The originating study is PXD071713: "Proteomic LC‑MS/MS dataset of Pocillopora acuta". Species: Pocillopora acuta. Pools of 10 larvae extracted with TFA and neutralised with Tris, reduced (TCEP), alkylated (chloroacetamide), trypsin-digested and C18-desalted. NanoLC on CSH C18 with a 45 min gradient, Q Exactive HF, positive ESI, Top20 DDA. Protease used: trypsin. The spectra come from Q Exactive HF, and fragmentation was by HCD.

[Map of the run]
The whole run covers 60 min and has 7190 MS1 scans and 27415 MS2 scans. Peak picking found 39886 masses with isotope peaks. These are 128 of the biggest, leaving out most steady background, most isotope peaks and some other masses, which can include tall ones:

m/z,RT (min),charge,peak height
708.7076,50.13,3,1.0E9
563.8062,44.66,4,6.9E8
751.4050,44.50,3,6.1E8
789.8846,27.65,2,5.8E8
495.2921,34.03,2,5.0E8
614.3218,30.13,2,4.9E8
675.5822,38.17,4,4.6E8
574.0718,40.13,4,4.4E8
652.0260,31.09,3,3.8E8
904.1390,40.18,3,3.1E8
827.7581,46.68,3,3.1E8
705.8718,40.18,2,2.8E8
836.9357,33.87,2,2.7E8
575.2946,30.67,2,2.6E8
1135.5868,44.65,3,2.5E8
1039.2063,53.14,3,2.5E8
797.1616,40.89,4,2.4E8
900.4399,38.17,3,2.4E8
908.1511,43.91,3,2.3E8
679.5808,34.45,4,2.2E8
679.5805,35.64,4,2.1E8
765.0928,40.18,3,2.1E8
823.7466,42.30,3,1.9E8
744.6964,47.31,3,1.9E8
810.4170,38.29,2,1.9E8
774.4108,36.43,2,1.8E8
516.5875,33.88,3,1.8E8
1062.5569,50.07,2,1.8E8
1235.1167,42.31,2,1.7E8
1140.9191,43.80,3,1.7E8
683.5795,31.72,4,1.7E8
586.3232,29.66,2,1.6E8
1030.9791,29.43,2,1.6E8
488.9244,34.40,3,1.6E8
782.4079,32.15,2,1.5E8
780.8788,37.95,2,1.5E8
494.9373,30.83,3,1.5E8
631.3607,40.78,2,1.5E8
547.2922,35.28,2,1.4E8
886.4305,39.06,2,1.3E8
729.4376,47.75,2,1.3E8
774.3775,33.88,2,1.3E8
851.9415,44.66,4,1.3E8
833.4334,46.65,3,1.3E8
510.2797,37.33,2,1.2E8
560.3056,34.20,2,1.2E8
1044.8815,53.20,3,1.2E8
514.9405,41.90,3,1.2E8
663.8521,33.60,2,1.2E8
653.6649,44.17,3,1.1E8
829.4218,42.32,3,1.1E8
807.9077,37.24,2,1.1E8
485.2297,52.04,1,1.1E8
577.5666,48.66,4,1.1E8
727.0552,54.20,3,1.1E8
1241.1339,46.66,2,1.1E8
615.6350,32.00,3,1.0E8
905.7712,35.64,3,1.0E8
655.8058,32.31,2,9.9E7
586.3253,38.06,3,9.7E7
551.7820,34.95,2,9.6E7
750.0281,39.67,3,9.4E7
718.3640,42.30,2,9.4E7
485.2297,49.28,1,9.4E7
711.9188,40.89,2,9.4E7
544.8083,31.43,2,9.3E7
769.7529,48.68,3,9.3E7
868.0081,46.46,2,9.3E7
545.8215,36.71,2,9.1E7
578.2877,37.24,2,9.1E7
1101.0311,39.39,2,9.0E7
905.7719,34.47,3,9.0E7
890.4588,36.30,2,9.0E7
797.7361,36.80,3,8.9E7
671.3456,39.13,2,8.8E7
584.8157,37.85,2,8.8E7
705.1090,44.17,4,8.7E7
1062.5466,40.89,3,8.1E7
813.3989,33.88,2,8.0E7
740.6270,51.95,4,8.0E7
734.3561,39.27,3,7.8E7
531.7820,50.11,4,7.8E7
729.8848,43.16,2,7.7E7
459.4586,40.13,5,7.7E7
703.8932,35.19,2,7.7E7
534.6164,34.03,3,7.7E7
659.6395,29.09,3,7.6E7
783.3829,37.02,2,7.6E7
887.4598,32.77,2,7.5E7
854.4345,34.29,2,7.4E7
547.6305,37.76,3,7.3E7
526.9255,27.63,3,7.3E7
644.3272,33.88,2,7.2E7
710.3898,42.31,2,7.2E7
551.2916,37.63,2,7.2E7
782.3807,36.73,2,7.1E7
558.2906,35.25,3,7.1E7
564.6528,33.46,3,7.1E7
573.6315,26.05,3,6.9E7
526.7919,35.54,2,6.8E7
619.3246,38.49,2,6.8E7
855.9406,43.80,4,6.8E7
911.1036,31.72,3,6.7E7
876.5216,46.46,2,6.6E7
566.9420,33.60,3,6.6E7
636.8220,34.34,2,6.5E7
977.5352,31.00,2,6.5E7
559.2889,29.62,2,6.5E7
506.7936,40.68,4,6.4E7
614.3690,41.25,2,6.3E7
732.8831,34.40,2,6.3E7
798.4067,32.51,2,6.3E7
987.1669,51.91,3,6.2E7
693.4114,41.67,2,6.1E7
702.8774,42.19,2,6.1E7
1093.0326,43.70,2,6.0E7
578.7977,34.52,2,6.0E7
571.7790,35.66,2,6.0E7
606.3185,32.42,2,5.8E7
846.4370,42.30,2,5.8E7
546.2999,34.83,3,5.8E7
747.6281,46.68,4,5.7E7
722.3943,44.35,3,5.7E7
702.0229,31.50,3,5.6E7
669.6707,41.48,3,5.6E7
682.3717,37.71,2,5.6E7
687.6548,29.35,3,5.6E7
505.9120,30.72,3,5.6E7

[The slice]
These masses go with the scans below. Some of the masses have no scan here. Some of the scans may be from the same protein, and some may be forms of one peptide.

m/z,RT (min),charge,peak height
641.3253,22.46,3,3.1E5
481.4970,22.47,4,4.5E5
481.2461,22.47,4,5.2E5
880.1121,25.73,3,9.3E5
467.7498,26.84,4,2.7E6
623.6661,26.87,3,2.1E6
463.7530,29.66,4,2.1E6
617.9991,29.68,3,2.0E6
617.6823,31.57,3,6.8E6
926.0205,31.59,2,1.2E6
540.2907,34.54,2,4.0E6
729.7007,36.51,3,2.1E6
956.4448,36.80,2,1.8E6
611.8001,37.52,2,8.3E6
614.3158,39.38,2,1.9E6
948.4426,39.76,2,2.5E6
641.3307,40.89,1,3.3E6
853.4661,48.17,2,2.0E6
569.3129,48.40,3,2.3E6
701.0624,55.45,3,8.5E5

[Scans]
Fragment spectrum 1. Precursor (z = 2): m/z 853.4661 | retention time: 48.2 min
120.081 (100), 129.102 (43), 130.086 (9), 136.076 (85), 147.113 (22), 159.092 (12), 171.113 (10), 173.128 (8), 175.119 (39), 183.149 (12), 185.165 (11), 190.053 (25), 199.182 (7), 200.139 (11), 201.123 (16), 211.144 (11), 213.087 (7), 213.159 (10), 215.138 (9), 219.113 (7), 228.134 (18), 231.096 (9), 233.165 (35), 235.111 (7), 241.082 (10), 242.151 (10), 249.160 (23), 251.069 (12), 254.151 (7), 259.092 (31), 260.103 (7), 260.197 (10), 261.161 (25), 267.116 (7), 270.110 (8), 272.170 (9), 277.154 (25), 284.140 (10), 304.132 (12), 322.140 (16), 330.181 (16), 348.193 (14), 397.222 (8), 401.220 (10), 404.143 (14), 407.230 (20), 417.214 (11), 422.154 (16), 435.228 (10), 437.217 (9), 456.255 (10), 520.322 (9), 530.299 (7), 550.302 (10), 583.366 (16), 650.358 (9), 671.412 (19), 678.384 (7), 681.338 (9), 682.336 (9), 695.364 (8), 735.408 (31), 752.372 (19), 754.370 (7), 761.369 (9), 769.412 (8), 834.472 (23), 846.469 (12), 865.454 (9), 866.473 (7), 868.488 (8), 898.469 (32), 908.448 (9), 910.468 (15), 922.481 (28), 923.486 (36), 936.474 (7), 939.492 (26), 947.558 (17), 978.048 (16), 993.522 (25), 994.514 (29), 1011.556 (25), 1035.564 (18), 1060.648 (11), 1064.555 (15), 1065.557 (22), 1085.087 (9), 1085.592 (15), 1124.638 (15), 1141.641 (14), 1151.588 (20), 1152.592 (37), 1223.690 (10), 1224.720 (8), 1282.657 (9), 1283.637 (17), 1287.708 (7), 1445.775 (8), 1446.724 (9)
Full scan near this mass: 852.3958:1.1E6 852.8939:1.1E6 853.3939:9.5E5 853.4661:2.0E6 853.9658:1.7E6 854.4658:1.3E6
Fragment matches: 147.113 is y1, 260.197 is y2, 407.230 is y3, 520.322 is y4, 678.384 is y6, 735.408 is y7, 898.469 is y8, 1011.556 is y9, 1124.638 is y10, 1287.708 is y11, 1445.775 is y13, 261.161 is b2, 348.193 is b3, 1446.724 is b13, 129.102 is y1-H2O, 130.086 is y1-NH3, 671.412 is y7-CH4SO, 834.472 is y8-CH4SO, 947.558 is y9-CH4SO, 994.514 is y9-NH3, 1060.648 is y10-CH4SO, 330.181 is b3-H2O, 401.220 is b4-H2O, 233.165 is a2, 304.132 is internal-SAY-H2O, 322.140 is internal-SAY, 120.081 is F immonium, 136.076 is Y immonium
Shortlist: {"FLSAYLLYGSALM(+15.99)LK": "very strong, 99%"}

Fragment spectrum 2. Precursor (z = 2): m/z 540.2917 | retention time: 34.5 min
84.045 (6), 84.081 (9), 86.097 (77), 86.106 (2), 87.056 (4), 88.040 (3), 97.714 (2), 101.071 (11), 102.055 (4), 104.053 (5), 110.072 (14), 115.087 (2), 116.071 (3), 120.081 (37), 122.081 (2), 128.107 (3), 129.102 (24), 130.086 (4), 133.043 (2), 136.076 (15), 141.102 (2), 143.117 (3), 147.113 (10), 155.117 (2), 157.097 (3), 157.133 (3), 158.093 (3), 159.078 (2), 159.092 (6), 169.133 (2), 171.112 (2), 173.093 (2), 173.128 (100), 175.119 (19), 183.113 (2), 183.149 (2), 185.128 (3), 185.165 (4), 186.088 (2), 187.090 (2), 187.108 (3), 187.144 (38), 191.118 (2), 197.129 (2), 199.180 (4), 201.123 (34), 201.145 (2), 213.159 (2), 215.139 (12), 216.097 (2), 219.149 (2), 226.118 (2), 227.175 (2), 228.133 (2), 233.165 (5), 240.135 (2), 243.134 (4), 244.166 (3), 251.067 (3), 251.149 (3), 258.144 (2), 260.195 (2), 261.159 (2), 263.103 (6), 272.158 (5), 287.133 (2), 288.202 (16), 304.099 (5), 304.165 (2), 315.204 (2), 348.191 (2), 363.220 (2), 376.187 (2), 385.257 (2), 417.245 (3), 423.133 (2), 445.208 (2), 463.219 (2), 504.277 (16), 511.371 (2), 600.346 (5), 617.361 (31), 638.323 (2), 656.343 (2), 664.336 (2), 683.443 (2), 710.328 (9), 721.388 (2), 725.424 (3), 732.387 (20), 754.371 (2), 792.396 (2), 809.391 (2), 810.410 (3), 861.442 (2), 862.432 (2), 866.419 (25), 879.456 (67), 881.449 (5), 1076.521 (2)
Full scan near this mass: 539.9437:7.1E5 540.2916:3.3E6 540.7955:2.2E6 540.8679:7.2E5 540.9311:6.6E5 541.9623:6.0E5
Fragment matches: 175.119 is y1, 417.245 is y3, 504.277 is y4, 617.361 is y5, 732.387 is y6, 879.456 is y7, 201.123 is b2, 348.191 is b3, 463.219 is b4, 158.093 is y1-NH3, 287.133 is y2-NH3, 861.442 is y7-H2O, 862.432 is y7-NH3, 183.113 is b2-H2O, 445.208 is b4-H2O, 173.128 is a2, 215.139 is internal-LE-CO, 243.134 is internal-LE, 263.103 is internal-FD, 376.187 is internal-FDI, 84.045 is E-H2O immonium, 86.097 is L/I immonium, 88.040 is D immonium, 102.055 is E immonium, 120.081 is F immonium
Shortlist: {"TVFDISLER": "very strong, 99%"}

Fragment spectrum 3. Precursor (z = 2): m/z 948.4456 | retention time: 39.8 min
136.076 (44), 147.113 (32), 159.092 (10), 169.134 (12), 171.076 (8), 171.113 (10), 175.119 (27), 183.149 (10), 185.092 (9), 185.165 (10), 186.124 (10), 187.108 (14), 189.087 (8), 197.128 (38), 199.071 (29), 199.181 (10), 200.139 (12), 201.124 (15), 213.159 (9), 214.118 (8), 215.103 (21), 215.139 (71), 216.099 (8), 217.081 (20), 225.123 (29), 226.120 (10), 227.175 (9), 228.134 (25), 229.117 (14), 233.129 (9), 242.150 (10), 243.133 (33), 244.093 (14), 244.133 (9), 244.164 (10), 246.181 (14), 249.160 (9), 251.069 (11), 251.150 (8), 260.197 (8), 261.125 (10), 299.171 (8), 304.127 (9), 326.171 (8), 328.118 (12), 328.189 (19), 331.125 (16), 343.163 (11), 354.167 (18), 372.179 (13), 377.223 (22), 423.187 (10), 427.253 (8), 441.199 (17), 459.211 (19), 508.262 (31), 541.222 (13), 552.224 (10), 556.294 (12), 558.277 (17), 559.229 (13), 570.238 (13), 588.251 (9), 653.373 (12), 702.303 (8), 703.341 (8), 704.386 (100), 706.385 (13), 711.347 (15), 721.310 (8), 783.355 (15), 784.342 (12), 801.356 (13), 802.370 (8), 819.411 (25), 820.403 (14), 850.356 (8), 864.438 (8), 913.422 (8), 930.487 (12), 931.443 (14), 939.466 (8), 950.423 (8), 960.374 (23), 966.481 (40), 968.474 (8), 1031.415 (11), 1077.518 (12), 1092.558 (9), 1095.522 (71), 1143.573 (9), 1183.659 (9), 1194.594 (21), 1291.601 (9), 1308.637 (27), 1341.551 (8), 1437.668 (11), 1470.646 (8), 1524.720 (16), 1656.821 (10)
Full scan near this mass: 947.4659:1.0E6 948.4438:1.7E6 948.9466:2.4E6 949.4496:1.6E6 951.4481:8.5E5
Fragment matches: 147.113 is y1, 246.181 is y2, 377.223 is y3, 508.262 is y4, 704.386 is y6, 819.411 is y7, 966.481 is y8, 1095.522 is y9, 1194.594 is y10, 1308.637 is y11, 1437.668 is y12, 1524.720 is y13, 243.133 is b2, 372.179 is b3, 459.211 is b4, 588.251 is b5, 702.303 is b6, 801.356 is b7, 1077.518 is y9-H2O, 1291.601 is y11-NH3, 225.123 is b2-H2O, 354.167 is b3-H2O, 441.199 is b4-H2O, 570.238 is b5-H2O, 783.355 is b7-H2O, 784.342 is b7-NH3, 215.139 is a2, 169.134 is internal-PV-CO, 186.124 is internal-NV-CO, 189.087 is internal-ES-CO, 197.128 is internal-PV, 199.071 is internal-ES-H2O, 201.124 is internal-VE-CO, 214.118 is internal-NV, 216.099 is internal-EN-CO, 217.081 is internal-ES, 229.117 is internal-VE, 244.093 is internal-EN, 331.125 is internal-SEN, 343.163 is internal-ENV, 558.277 is internal-PVMMV
Shortlist: {"EIESENVEFDPVMMVK": "very strong, 99%"}

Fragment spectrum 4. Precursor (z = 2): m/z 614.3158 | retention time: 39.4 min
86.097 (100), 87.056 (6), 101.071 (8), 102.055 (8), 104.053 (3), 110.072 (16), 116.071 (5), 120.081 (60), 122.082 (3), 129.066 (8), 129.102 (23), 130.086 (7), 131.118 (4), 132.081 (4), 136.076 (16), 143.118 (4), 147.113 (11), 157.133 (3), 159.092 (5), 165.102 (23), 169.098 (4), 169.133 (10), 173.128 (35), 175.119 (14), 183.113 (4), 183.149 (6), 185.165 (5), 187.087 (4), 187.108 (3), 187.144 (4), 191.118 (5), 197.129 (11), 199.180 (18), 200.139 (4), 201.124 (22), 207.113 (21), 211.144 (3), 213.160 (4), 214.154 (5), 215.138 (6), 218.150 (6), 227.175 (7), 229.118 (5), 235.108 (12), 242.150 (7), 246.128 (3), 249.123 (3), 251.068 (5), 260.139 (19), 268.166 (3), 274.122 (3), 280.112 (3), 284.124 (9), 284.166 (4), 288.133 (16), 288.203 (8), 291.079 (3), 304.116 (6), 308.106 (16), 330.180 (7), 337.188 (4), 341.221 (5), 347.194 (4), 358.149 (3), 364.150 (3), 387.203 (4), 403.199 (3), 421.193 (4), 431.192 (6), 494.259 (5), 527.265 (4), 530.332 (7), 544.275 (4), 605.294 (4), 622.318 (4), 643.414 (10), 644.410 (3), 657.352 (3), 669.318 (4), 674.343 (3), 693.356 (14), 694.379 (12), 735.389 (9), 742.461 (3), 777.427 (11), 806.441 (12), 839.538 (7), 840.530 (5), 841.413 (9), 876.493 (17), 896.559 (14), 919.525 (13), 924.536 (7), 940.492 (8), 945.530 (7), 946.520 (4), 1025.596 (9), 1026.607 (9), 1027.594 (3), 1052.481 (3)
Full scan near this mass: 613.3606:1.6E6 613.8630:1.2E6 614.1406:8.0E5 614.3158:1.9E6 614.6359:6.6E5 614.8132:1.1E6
Fragment matches: 175.119 is y1, 694.379 is y6, 841.413 is y7, 940.492 is y8, 288.133 is b2, 387.203 is b3, 330.180 is y3-NH3, 777.427 is y7-CH4SO, 876.493 is y8-CH4SO, 260.139 is a2, 86.097 is L/I immonium, 104.053 is M immonium, 120.081 is F immonium, 159.092 is W immonium
Shortlist: {"TWVM(+15.99)SFLTAR": "strong, 90%"}
Probable co-eluting peptide: SLEGPVLLEIR, charge 2, m/z 613.36; its peaks: 201.124 is b2, 288.203 is y2, 530.332 is y4, 643.414 is y5, 839.538 is y7, 896.559 is y8, 1025.596 is y9

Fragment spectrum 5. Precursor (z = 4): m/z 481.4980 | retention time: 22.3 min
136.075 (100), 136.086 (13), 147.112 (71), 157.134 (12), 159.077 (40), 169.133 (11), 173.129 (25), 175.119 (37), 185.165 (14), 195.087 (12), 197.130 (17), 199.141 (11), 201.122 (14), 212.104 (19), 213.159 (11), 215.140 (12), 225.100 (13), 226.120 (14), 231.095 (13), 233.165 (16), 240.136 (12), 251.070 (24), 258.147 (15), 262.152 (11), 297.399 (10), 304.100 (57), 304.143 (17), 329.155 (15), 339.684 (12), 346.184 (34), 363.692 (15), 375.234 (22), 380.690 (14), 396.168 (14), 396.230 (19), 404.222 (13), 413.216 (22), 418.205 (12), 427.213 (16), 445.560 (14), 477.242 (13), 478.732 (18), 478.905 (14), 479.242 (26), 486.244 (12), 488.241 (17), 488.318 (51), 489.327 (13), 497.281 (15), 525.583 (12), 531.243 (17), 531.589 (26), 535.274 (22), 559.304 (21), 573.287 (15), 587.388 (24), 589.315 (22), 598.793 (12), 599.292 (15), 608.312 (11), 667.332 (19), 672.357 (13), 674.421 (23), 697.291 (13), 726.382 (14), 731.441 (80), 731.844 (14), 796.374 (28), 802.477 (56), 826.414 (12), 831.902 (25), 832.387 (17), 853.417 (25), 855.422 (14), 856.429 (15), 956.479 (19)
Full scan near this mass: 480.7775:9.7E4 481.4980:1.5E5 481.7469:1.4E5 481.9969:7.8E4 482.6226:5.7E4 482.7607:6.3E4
Fragment matches: 147.112 is y1, 589.315 is y5, 726.382 is y6, 363.692 is y6^2+, 855.422 is y7, 956.479 is y8, 478.732 is y8^2+, 535.274 is y9^2+, 853.417 is b6, 427.213 is b6^2+, 598.793 is b9^2+, 667.332 is b10^2+, 731.844 is b11^2+, 488.241 is b11^3+, 796.374 is b12^2+, 531.243 is b12^3+, 831.902 is b13^2+, 559.304 is b4-H2O, 418.205 is b6-H2O^2+, 136.075 is Y immonium, 599.292 is b9^2+ 13C, 856.429 is y7 13C
Shortlist: {"RKYEEFITEHEEAIK picked at isotope +1": "very strong, 99%"}

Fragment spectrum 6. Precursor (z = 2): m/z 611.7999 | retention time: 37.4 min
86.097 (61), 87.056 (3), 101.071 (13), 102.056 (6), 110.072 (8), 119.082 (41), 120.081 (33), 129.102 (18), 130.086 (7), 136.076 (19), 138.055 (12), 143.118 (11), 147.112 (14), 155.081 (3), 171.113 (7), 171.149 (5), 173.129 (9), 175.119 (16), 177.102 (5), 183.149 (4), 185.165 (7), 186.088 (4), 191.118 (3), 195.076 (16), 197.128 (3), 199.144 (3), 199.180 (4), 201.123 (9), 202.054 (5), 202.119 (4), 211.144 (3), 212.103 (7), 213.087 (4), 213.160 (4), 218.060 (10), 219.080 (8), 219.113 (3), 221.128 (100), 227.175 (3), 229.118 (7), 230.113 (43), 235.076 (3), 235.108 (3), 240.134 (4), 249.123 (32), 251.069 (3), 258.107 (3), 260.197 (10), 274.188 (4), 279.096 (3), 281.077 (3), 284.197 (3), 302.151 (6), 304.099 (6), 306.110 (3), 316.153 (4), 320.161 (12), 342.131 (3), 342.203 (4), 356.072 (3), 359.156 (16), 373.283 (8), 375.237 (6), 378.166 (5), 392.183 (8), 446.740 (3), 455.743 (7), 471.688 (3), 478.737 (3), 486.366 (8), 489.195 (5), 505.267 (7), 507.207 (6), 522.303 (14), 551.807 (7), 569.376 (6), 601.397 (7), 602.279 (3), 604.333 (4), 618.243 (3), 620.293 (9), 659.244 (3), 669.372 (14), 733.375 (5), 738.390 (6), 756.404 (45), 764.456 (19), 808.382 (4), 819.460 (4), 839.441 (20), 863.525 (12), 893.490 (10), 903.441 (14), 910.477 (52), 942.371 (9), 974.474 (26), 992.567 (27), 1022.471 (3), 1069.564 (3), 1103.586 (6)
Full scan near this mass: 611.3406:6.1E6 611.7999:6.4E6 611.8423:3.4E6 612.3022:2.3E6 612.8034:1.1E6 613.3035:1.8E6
Fragment matches: 175.119 is y1, 274.188 is y2, 375.237 is y3, 522.303 is y4, 669.372 is y5, 756.404 is y6, 903.441 is y7, 974.474 is y8, 249.123 is b2, 320.161 is b3, 738.390 is y6-H2O, 839.441 is y7-CH4SO, 910.477 is y8-CH4SO, 478.737 is y8-H2O^2+, 302.151 is b3-H2O, 221.128 is a2, 306.110 is internal-AM(+15.99)S, 120.081 is F immonium
Shortlist: {"TFAM(+15.99)SFFTVR": "very strong, 99%"}
Probable co-eluting peptide: TQEVYDLLLK, charge 2, m/z 611.34; its peaks: 147.112 is y1, 230.113 is b2, 260.197 is y2, 359.156 is b3, 373.283 is y3, 486.366 is y4, 764.456 is y6, 863.525 is y7, 992.567 is y8

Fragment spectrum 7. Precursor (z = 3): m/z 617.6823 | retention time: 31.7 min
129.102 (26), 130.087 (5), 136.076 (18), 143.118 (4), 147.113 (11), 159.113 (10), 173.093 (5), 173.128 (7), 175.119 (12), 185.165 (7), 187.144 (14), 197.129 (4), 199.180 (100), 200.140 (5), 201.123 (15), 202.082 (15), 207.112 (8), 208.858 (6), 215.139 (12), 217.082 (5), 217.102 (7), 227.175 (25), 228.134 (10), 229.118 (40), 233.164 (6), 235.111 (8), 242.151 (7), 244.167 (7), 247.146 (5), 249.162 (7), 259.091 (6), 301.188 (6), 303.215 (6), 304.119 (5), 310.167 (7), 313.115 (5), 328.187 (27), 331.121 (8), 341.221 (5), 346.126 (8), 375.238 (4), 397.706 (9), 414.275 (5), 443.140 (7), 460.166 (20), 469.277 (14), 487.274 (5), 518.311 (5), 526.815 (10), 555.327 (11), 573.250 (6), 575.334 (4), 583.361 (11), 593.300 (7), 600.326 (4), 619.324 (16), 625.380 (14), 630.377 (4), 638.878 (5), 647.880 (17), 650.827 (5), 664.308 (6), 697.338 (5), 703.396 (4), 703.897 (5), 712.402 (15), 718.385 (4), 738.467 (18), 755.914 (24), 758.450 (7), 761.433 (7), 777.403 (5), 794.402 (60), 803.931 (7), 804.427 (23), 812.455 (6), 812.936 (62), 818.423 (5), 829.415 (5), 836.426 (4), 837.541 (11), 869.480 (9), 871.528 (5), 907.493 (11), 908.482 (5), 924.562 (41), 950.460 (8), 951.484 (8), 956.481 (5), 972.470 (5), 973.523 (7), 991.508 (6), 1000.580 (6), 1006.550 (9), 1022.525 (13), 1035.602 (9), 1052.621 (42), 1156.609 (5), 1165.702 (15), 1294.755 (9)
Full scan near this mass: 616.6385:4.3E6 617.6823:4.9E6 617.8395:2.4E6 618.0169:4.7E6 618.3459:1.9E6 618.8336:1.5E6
Fragment matches: 147.113 is y1, 244.167 is y2, 301.188 is y3, 469.277 is y5, 625.380 is y6, 738.467 is y7, 837.541 is y8, 924.562 is y9, 1052.621 is y10, 526.815 is y10^2+, 1165.702 is y11, 583.361 is y11^2+, 1294.755 is y12, 647.880 is y12^2+, 712.402 is y13^2+, 755.914 is y14^2+, 812.936 is y15^2+, 869.480 is y16^2+, 227.175 is b2, 341.221 is b3, 129.102 is y1-H2O, 130.087 is y1-NH3, 1035.602 is y10-NH3, 518.311 is y10-NH3^2+, 638.878 is y12-H2O^2+, 703.396 is y13-H2O^2+, 703.897 is y13-NH3^2+, 803.931 is y15-H2O^2+, 199.180 is a2, 200.140 is internal-IN-CO, 202.082 is internal-NS, 217.082 is internal-SE, 228.134 is internal-IN, 242.151 is internal-IQ, 259.091 is internal-EE, 346.126 is internal-SEE, 460.166 is internal-NSEE
Shortlist: {"LINSEEIQSVIRPAGPK": "very strong, 99%"}

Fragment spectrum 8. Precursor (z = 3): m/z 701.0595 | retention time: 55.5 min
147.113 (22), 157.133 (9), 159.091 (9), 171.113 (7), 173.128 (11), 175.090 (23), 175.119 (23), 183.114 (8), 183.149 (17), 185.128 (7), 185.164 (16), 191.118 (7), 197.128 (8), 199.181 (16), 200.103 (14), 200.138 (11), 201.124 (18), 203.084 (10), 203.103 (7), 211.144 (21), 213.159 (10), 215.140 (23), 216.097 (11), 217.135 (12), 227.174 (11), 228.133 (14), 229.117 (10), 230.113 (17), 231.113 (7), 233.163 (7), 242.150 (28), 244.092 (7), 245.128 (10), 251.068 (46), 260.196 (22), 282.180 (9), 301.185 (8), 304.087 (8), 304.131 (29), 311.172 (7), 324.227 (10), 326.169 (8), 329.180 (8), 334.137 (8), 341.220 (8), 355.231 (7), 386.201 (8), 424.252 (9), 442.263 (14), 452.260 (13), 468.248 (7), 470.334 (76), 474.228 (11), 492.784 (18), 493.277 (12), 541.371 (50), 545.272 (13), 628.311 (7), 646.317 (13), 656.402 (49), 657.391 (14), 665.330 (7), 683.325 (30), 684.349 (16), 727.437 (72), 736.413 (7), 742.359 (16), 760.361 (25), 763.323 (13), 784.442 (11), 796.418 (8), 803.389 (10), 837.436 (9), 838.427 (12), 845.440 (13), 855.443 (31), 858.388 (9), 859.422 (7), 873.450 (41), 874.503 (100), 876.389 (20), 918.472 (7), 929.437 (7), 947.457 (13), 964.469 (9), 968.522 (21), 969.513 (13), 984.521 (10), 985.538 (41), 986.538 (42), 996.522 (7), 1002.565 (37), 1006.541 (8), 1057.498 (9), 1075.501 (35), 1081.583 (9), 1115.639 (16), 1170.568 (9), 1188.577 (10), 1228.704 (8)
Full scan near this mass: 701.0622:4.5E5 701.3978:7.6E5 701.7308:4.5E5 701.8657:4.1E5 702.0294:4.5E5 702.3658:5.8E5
Fragment matches: 147.113 is y1, 260.196 is y2, 470.334 is y4, 541.371 is y5, 656.402 is y6, 727.437 is y7, 874.503 is y8, 1002.565 is y9, 1115.639 is y10, 203.084 is b2, 304.131 is b3, 545.272 is b5, 646.317 is b6, 760.361 is b8, 873.450 is b9, 986.538 is b10, 985.538 is y9-NH3, 492.784 is y9-H2O^2+, 493.277 is y9-NH3^2+, 628.311 is b6-H2O, 742.359 is b8-H2O, 855.443 is b9-H2O, 968.522 is b10-H2O, 969.513 is b10-NH3, 175.090 is a2, 171.113 is internal-GL, 183.149 is internal-PL-CO, 197.128 is internal-LT-H2O, 199.181 is internal-LL-CO, 211.144 is internal-PL, 215.140 is internal-LT, 216.097 is internal-TGG, 227.174 is internal-LL, 228.133 is internal-GGL, 230.113 is internal-TQ, 242.150 is internal-QL, 282.180 is internal-APL, 324.227 is internal-PLL, 329.180 is internal-LTGG, 334.137 is internal-FAD, 341.220 is internal-GGLL, 355.231 is internal-LLQ
Shortlist: {"AMTQLTGGLLLQFADAPLLK": "very strong, 99%"}

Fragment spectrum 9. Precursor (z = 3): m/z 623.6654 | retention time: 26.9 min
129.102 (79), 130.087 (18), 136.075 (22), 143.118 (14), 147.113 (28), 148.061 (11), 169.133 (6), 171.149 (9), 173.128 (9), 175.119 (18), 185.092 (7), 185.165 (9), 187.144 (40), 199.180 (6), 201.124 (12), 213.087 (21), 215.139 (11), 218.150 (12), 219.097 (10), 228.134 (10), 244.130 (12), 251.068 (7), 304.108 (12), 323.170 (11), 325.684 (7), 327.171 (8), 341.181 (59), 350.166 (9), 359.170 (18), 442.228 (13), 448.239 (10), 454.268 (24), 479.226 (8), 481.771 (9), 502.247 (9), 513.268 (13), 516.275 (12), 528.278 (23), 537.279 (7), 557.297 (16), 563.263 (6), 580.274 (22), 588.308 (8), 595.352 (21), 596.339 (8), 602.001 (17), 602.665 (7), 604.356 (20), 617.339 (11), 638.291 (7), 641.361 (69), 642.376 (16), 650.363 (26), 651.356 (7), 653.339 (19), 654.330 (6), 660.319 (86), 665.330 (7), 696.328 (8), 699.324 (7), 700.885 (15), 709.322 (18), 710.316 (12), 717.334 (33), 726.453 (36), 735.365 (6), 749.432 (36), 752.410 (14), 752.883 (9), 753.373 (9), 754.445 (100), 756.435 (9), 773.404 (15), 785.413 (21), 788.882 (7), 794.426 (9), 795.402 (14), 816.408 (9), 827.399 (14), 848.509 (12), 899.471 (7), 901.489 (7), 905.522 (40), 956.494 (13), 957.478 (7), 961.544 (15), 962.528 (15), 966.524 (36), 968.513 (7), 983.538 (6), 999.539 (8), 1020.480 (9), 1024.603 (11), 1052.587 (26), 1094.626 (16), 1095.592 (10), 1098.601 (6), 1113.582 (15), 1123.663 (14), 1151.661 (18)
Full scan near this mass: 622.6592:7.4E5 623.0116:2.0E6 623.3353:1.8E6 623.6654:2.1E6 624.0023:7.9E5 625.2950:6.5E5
Fragment matches: 147.113 is y1, 218.150 is y2, 479.226 is y4, 580.274 is y5, 717.334 is y6, 359.170 is y6^2+, 816.408 is y7, 1020.480 is y9, 650.363 is b6, 325.684 is b6^2+, 749.432 is b7, 848.509 is b8, 905.522 is b9, 1052.587 is b10, 1151.661 is b11, 752.410 is b14^2+, 129.102 is y1-H2O, 130.087 is y1-NH3, 201.124 is y2-NH3, 516.275 is y5-CH4SO, 653.339 is y6-CH4SO, 699.324 is y6-H2O, 327.171 is y6-CH4SO^2+, 350.166 is y6-H2O^2+, 899.471 is y8-CH4SO, 956.494 is y9-CH4SO, 1123.663 is a11, 602.001 is p-CH4SO^3+, 617.339 is p-H2O^3+
Shortlist: {"APIRPDVVGFVHTNM(+15.99)AK picked at isotope +1": "very strong, 99%"}

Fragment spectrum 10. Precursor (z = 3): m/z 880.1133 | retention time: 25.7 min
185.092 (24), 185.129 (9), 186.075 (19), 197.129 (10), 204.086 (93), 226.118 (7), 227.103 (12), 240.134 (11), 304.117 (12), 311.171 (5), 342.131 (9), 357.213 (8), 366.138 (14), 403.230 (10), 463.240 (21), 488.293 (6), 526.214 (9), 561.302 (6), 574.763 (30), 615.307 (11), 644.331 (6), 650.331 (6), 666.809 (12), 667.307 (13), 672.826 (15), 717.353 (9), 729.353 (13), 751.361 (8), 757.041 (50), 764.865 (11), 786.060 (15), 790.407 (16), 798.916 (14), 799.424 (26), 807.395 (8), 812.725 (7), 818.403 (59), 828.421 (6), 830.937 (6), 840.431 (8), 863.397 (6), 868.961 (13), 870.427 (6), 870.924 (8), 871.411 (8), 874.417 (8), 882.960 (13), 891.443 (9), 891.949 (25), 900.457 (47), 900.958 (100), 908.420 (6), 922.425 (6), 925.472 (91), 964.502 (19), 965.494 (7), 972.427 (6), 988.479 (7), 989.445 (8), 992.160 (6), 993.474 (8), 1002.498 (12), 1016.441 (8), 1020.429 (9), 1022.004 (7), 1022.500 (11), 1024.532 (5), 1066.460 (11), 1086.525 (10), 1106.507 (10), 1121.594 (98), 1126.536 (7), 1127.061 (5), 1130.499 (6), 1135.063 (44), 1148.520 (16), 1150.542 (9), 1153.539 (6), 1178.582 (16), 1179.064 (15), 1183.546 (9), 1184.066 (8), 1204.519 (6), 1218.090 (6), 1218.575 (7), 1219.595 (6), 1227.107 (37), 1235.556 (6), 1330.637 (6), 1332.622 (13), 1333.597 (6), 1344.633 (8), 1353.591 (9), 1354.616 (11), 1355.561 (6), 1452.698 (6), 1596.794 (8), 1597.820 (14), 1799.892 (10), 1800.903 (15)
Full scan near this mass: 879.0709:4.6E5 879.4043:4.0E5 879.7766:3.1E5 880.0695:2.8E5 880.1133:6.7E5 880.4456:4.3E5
Fragment matches: 403.230 is y3, 615.307 is y5, 729.353 is y6, 828.421 is y7, 925.472 is y8, 463.240 is y8^2+, 1024.532 is y9, 1121.594 is y10, 561.302 is y10^2+, 790.407 is y14^2+, 882.960 is y16^2+, 964.502 is y17^2+, 1022.004 is y18^2+, 1086.525 is y19^2+, 1135.063 is y20^2+, 1178.582 is y21^2+, 1227.107 is y22^2+, 818.403 is y22^3+, 185.129 is b2, 807.395 is b15^2+, 1126.536 is y20-NH3^2+, 1218.090 is y22-H2O^2+, 1218.575 is y22-NH3^2+, 311.171 is internal-PVN, 342.131 is internal-PED, 526.214 is internal-PSPED, 1022.500 is y18^2+ 13C
Shortlist: {"ALPSPEDYGKDNTKPVPVNPDVER picked at isotope +1": "very strong, 99%"}

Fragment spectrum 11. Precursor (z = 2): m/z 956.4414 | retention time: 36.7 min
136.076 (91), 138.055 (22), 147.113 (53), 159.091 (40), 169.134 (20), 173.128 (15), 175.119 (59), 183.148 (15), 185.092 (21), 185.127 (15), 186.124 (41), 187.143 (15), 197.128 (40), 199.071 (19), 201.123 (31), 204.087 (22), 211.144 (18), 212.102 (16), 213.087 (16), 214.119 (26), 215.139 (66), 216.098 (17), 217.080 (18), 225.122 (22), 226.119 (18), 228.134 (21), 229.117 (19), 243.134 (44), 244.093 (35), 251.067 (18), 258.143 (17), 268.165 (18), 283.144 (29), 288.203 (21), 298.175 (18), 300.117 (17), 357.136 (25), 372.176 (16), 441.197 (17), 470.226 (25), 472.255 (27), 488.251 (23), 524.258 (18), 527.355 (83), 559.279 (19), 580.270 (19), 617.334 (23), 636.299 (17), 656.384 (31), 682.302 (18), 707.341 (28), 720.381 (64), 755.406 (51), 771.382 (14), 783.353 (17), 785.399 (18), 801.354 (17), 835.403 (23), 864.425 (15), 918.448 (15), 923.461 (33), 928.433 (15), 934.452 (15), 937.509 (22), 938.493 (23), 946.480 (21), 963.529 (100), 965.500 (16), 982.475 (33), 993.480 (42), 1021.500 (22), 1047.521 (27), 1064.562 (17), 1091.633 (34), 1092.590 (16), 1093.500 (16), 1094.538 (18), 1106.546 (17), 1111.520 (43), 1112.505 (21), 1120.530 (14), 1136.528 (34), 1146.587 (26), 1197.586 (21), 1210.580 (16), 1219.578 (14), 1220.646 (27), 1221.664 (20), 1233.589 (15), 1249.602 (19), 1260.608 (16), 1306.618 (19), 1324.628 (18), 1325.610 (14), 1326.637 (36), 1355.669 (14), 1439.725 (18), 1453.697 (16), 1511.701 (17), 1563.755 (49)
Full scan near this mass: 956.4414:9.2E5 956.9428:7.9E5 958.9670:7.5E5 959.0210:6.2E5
Compared with scan 3, the neutral mass is about 15.99 Da heavier. Shared peaks include that scan's b2, b3, b7 and y1. Moved by the same mass: that scan's y4 to 524.258, y6 to 720.381, y7 to 835.403, y8 to 982.475, y9 to 1111.520.
Fragment matches: 147.113 is y1, 524.258 is y4, 720.381 is y6, 835.403 is y7, 982.475 is y8, 1111.520 is y9, 1210.580 is y10, 1324.628 is y11, 243.134 is b2, 372.176 is b3, 801.354 is b7, 656.384 is y6-CH4SO, 1047.521 is y9-CH4SO, 1093.500 is y9-H2O, 1146.587 is y10-CH4SO, 1306.618 is y11-H2O, 225.122 is b2-H2O, 441.197 is b4-H2O, 783.353 is b7-H2O, 215.139 is a2
Shortlist: {"EIESENVEFDPVMM(+15.99)VK": "weak, 50%", "EIESENVEFDPVM(+15.99)MVK": "weak, 50%"}
The doubt is over which residue is modified.

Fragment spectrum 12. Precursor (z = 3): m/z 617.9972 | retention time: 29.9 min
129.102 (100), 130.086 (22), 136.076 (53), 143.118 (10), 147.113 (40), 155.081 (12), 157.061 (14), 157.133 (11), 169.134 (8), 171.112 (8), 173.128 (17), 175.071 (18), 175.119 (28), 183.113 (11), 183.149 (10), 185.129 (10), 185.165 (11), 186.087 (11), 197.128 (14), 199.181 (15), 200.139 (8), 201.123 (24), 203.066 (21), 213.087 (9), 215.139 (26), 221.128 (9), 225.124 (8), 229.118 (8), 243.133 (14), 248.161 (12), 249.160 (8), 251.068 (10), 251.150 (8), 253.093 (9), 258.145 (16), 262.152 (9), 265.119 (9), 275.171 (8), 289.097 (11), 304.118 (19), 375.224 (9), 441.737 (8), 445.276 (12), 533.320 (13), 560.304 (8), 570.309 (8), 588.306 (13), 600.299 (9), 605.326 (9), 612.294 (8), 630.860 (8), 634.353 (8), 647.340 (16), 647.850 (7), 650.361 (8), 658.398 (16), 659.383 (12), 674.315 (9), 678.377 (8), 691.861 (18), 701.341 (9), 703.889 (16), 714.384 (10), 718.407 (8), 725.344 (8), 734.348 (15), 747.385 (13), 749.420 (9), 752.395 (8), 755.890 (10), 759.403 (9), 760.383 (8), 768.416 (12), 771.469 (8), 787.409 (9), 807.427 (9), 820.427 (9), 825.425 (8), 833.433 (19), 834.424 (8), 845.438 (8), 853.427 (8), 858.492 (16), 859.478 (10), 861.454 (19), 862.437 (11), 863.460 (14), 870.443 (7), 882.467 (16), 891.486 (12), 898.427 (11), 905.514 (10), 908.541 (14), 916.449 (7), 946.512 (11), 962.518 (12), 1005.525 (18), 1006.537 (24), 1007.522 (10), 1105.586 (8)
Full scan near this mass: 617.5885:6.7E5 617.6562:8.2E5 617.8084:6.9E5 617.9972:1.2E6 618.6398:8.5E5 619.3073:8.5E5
Fragment matches: 147.113 is y1, 275.171 is y2, 445.276 is y4, 771.469 is y7, 908.541 is y8, 703.889 is y12^2+, 768.416 is y13^2+, 882.467 is y15^2+, 203.066 is b2, 129.102 is y1-H2O, 130.086 is y1-NH3, 258.145 is y2-NH3, 630.860 is y11-NH3^2+, 759.403 is y13-H2O^2+, 175.071 is a2
Shortlist: {"SDLEEQQLHLNVGLQK picked at isotope +1": "strong, 90%"}

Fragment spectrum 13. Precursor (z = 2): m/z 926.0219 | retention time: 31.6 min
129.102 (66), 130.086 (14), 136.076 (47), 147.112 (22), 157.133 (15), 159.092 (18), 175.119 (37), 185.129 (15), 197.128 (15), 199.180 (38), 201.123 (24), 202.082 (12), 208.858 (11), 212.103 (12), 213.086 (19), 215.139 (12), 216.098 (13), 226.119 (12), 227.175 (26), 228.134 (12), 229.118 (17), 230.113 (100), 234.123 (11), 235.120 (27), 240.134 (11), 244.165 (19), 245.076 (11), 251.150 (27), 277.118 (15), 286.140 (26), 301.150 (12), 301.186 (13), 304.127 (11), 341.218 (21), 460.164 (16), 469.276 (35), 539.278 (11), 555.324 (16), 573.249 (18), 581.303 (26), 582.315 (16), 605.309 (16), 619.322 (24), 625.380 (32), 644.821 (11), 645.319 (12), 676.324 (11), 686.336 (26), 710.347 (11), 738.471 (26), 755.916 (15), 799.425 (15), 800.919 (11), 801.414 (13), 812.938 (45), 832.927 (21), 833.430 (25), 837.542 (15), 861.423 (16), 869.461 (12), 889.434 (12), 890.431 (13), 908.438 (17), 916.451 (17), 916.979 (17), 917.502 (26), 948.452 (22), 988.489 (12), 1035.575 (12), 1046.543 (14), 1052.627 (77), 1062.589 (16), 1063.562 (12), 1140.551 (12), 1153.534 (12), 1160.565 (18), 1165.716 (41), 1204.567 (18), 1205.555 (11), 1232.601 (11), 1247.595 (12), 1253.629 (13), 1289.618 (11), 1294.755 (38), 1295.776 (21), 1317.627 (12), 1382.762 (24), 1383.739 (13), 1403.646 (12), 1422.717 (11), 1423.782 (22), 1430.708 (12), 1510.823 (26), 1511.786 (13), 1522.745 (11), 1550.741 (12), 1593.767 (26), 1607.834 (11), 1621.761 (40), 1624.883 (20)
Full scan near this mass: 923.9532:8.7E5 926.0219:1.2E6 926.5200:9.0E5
The same neutral mass as scan 7, in a different charge state and at about the same time. The peaks in common include that scan's y6, y7, y8, y10, y11, y12, y14^2+ and y15^2+.
Fragment matches: 147.112 is y1, 244.165 is y2, 301.186 is y3, 469.276 is y5, 625.380 is y6, 738.471 is y7, 837.542 is y8, 1052.627 is y10, 1165.716 is y11, 1294.755 is y12, 1423.782 is y13, 1510.823 is y14, 755.916 is y14^2+, 1624.883 is y15, 812.938 is y15^2+, 227.175 is b2, 341.218 is b3, 686.336 is b6, 799.425 is b7, 1382.762 is b12, 129.102 is y1-H2O, 130.086 is y1-NH3, 1035.575 is y10-NH3, 1607.834 is y15-NH3, 539.278 is b5-H2O, 199.180 is a2, 917.502 is p-NH3^2+, 226.119 is internal-PAG
Shortlist: {"LINSEEIQSVIRPAGPK": "very strong, 99%"}

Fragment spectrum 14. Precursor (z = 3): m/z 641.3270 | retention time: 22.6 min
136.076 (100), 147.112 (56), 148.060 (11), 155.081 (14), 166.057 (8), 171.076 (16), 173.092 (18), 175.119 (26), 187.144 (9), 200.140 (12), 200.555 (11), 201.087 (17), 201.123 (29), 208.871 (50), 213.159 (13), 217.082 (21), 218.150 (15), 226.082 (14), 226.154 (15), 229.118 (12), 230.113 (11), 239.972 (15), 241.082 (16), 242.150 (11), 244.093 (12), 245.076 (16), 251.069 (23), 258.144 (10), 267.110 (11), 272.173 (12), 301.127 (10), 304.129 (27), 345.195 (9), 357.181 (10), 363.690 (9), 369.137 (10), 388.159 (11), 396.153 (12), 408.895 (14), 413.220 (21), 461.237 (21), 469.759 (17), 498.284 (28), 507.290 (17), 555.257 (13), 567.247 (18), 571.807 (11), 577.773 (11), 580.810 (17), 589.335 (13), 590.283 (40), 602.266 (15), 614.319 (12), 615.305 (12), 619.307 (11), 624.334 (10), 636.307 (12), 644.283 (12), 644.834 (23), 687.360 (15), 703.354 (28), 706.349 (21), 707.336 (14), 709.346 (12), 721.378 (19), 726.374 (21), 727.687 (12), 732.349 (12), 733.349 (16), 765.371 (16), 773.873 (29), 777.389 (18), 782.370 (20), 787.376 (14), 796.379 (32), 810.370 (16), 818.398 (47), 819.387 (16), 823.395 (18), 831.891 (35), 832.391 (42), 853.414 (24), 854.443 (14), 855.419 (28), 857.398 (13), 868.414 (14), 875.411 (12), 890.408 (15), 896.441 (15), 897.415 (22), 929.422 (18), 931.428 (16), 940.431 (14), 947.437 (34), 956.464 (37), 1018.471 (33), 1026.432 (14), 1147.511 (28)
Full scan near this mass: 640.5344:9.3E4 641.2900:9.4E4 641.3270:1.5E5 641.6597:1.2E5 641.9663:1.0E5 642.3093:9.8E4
Fragment matches: 147.112 is y1, 726.374 is y6, 363.690 is y6^2+, 855.419 is y7, 956.464 is y8, 819.387 is y13^2+, 706.349 is b5, 853.414 is b6, 796.379 is b12^2+, 831.891 is b13^2+, 709.346 is y6-NH3, 810.370 is y13-H2O^2+, 590.283 is b9-NH3^2+, 787.376 is b12-H2O^2+, 396.153 is internal-EHE, 136.076 is Y immonium, 832.391 is b13^2+ 13C
Shortlist: {"RKYEEFITEHEEAIK": "very strong, 99%"}

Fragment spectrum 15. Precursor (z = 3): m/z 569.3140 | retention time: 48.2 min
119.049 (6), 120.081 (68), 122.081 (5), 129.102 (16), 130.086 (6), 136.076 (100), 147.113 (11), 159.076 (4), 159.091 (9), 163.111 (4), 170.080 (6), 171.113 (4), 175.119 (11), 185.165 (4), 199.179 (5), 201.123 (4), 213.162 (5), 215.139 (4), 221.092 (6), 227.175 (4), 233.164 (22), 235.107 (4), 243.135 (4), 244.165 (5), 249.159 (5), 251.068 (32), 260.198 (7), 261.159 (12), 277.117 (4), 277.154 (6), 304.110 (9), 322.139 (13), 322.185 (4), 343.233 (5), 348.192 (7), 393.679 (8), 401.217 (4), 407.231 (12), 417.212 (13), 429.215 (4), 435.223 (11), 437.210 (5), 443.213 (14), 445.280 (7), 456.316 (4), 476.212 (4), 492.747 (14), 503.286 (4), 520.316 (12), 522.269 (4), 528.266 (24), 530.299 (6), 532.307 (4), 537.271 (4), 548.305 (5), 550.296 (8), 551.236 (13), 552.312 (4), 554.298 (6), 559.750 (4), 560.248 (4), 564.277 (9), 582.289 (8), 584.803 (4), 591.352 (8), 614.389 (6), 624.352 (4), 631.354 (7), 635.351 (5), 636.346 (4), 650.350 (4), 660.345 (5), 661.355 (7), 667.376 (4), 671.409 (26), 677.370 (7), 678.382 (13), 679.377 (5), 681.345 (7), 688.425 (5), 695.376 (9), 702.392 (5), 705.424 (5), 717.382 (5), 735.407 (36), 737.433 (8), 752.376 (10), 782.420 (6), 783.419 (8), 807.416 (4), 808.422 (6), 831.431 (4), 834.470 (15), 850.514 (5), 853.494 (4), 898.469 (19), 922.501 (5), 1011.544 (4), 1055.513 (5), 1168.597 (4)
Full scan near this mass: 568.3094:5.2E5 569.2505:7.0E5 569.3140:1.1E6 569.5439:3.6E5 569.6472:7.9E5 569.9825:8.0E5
The same neutral mass as scan 1, in a different charge state and at about the same time. Shared peaks include scan 1's y1, y2, y3, y4, y6, y7, y8 and y9.
Fragment matches: 147.113 is y1, 260.198 is y2, 407.231 is y3, 520.316 is y4, 591.352 is y5, 678.382 is y6, 735.407 is y7, 898.469 is y8, 1011.544 is y9, 261.159 is b2, 348.192 is b3, 582.289 is b5, 695.376 is b6, 129.102 is y1-H2O, 130.086 is y1-NH3, 343.233 is y3-CH4SO, 456.316 is y4-CH4SO, 503.286 is y4-NH3, 614.389 is y6-CH4SO, 661.355 is y6-NH3, 671.409 is y7-CH4SO, 834.470 is y8-CH4SO, 635.351 is y11-H2O^2+, 401.217 is b4-H2O, 564.277 is b5-H2O, 677.370 is b6-H2O, 1168.597 is b11-H2O, 233.164 is a2, 554.298 is a5, 667.376 is a6, 159.076 is internal-SA, 199.179 is internal-LL-CO, 201.123 is internal-LS, 221.092 is internal-YG, 227.175 is internal-LL, 235.107 is internal-AY, 249.159 is internal-YL-CO, 277.154 is internal-YL, 322.139 is internal-SAY, 435.223 is internal-LSAY, 120.081 is F immonium, 136.076 is Y immonium
Shortlist: {"FLSAYLLYGSALM(+15.99)LK": "very strong, 99%"}

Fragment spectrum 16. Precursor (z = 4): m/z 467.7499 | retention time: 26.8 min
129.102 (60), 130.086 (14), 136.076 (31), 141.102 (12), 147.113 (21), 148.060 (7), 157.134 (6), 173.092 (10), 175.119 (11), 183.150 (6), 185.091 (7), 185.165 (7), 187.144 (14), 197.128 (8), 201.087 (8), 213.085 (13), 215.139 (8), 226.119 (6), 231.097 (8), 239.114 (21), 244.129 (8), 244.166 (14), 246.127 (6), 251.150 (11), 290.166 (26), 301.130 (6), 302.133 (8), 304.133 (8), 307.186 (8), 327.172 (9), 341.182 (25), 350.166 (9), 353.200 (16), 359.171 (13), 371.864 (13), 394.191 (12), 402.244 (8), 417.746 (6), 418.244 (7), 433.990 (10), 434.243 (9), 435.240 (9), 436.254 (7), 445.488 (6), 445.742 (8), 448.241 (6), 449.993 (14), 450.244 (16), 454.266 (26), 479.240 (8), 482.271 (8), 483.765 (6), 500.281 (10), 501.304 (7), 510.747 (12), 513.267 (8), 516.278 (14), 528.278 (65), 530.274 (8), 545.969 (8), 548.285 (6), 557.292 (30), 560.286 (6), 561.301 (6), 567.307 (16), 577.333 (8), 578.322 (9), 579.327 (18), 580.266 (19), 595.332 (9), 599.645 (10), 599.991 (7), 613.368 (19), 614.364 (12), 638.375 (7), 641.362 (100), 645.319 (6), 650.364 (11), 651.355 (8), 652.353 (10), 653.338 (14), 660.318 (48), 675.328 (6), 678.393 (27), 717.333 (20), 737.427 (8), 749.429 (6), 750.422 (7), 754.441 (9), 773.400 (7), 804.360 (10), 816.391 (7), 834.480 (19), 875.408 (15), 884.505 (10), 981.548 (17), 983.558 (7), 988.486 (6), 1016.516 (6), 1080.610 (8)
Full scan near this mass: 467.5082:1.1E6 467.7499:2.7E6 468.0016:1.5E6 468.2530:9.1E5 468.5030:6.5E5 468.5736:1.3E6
Fragment matches: 147.113 is y1, 580.266 is y5, 717.333 is y6, 359.171 is y6^2+, 816.391 is y7, 510.747 is y9^2+, 560.286 is y10^2+, 567.307 is y15^3+, 599.645 is y16^3+, 449.993 is y16^4+, 650.364 is b6, 749.429 is b7, 129.102 is y1-H2O, 130.086 is y1-NH3, 516.278 is y5-CH4SO, 653.338 is y6-CH4SO, 327.172 is y6-CH4SO^2+, 350.166 is y6-H2O^2+, 141.102 is a2, 450.244 is y16^4+ 13C
Shortlist: {"APIRPDVVGFVHTNM(+15.99)AK": "strong, 90%"}

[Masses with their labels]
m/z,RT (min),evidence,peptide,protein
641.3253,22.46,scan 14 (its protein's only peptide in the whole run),RKYEEFITEHEEAIK,Coiled-coil domain-containing protein 91 (A0A3M6TC19) (rests on one peptide)
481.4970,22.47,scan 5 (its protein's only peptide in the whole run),RKYEEFITEHEEAIK picked at isotope +1,Coiled-coil domain-containing protein 91 (A0A3M6TC19) (rests on one peptide)
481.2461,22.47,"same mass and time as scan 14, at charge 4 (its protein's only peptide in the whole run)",RKYEEFITEHEEAIK,Coiled-coil domain-containing protein 91 (A0A3M6TC19) (rests on one peptide)
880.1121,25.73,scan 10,ALPSPEDYGKDNTKPVPVNPDVER picked at isotope +1,Microsomal glutathione S-transferase 1 (A0A3M6U213)
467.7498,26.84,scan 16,APIRPDVVGFVHTNM(+15.99)AK,Large ribosomal subunit protein uL4 C-terminal domain-containing protein (A0A3M6U651)
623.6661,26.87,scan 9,APIRPDVVGFVHTNM(+15.99)AK picked at isotope +1,Large ribosomal subunit protein uL4 C-terminal domain-containing protein (A0A3M6U651)
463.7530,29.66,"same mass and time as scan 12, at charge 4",SDLEEQQLHLNVGLQK picked at isotope +1,-
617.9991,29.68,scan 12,SDLEEQQLHLNVGLQK picked at isotope +1,-
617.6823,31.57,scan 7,LINSEEIQSVIRPAGPK,Large ribosomal subunit protein uL4 C-terminal domain-containing protein (A0A3M6U651)
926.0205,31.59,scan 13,LINSEEIQSVIRPAGPK,Large ribosomal subunit protein uL4 C-terminal domain-containing protein (A0A3M6U651)
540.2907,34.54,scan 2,TVFDISLER,glutamate carboxypeptidase II (A0AAU9WK60)
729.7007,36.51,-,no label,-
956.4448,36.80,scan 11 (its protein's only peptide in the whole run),EIESENVEFDPVMM(+15.99)VK (site uncertain),Uncharacterized protein (A0A3M6U0K1) (rests on one peptide)
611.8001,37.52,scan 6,TFAM(+15.99)SFFTVR,Microsomal glutathione S-transferase 1 (A0A3M6U213)
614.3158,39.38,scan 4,TWVM(+15.99)SFLTAR,a variant or close relative of Microsomal glutathione S-transferase 1 (A0A3M6U213)
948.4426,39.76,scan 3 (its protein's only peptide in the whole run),EIESENVEFDPVMMVK,Uncharacterized protein (A0A3M6U0K1) (rests on one peptide)
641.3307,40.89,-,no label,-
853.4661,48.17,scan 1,FLSAYLLYGSALM(+15.99)LK,Microsomal glutathione S-transferase 1 (A0A3M6U213)
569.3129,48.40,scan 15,FLSAYLLYGSALM(+15.99)LK,Microsomal glutathione S-transferase 1 (A0A3M6U213)
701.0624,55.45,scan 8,AMTQLTGGLLLQFADAPLLK,glutamate carboxypeptidase II (A0AAU9WK60)

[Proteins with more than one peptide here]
- Scans 1, 4, 6, 10 and 15: 4 peptides of Microsomal glutathione S-transferase 1 (pdam_00013602, A0A3M6U213, Pocillopora damicornis) or of its close relatives.
- Scans 2 and 8: 2 peptides of glutamate carboxypeptidase II (PMEA_00006385, A0AAU9WK60, Pocillopora meandrina). These scans cover residues 503-511 and 585-604 of its 762 residues.
- Scans 7, 9, 13 and 16: 2 peptides of Large ribosomal subunit protein uL4 C-terminal domain-containing protein (pdam_00003887, A0A3M6U651, Pocillopora damicornis). These scans cover residues 27-43 and 289-305 of its 359 residues.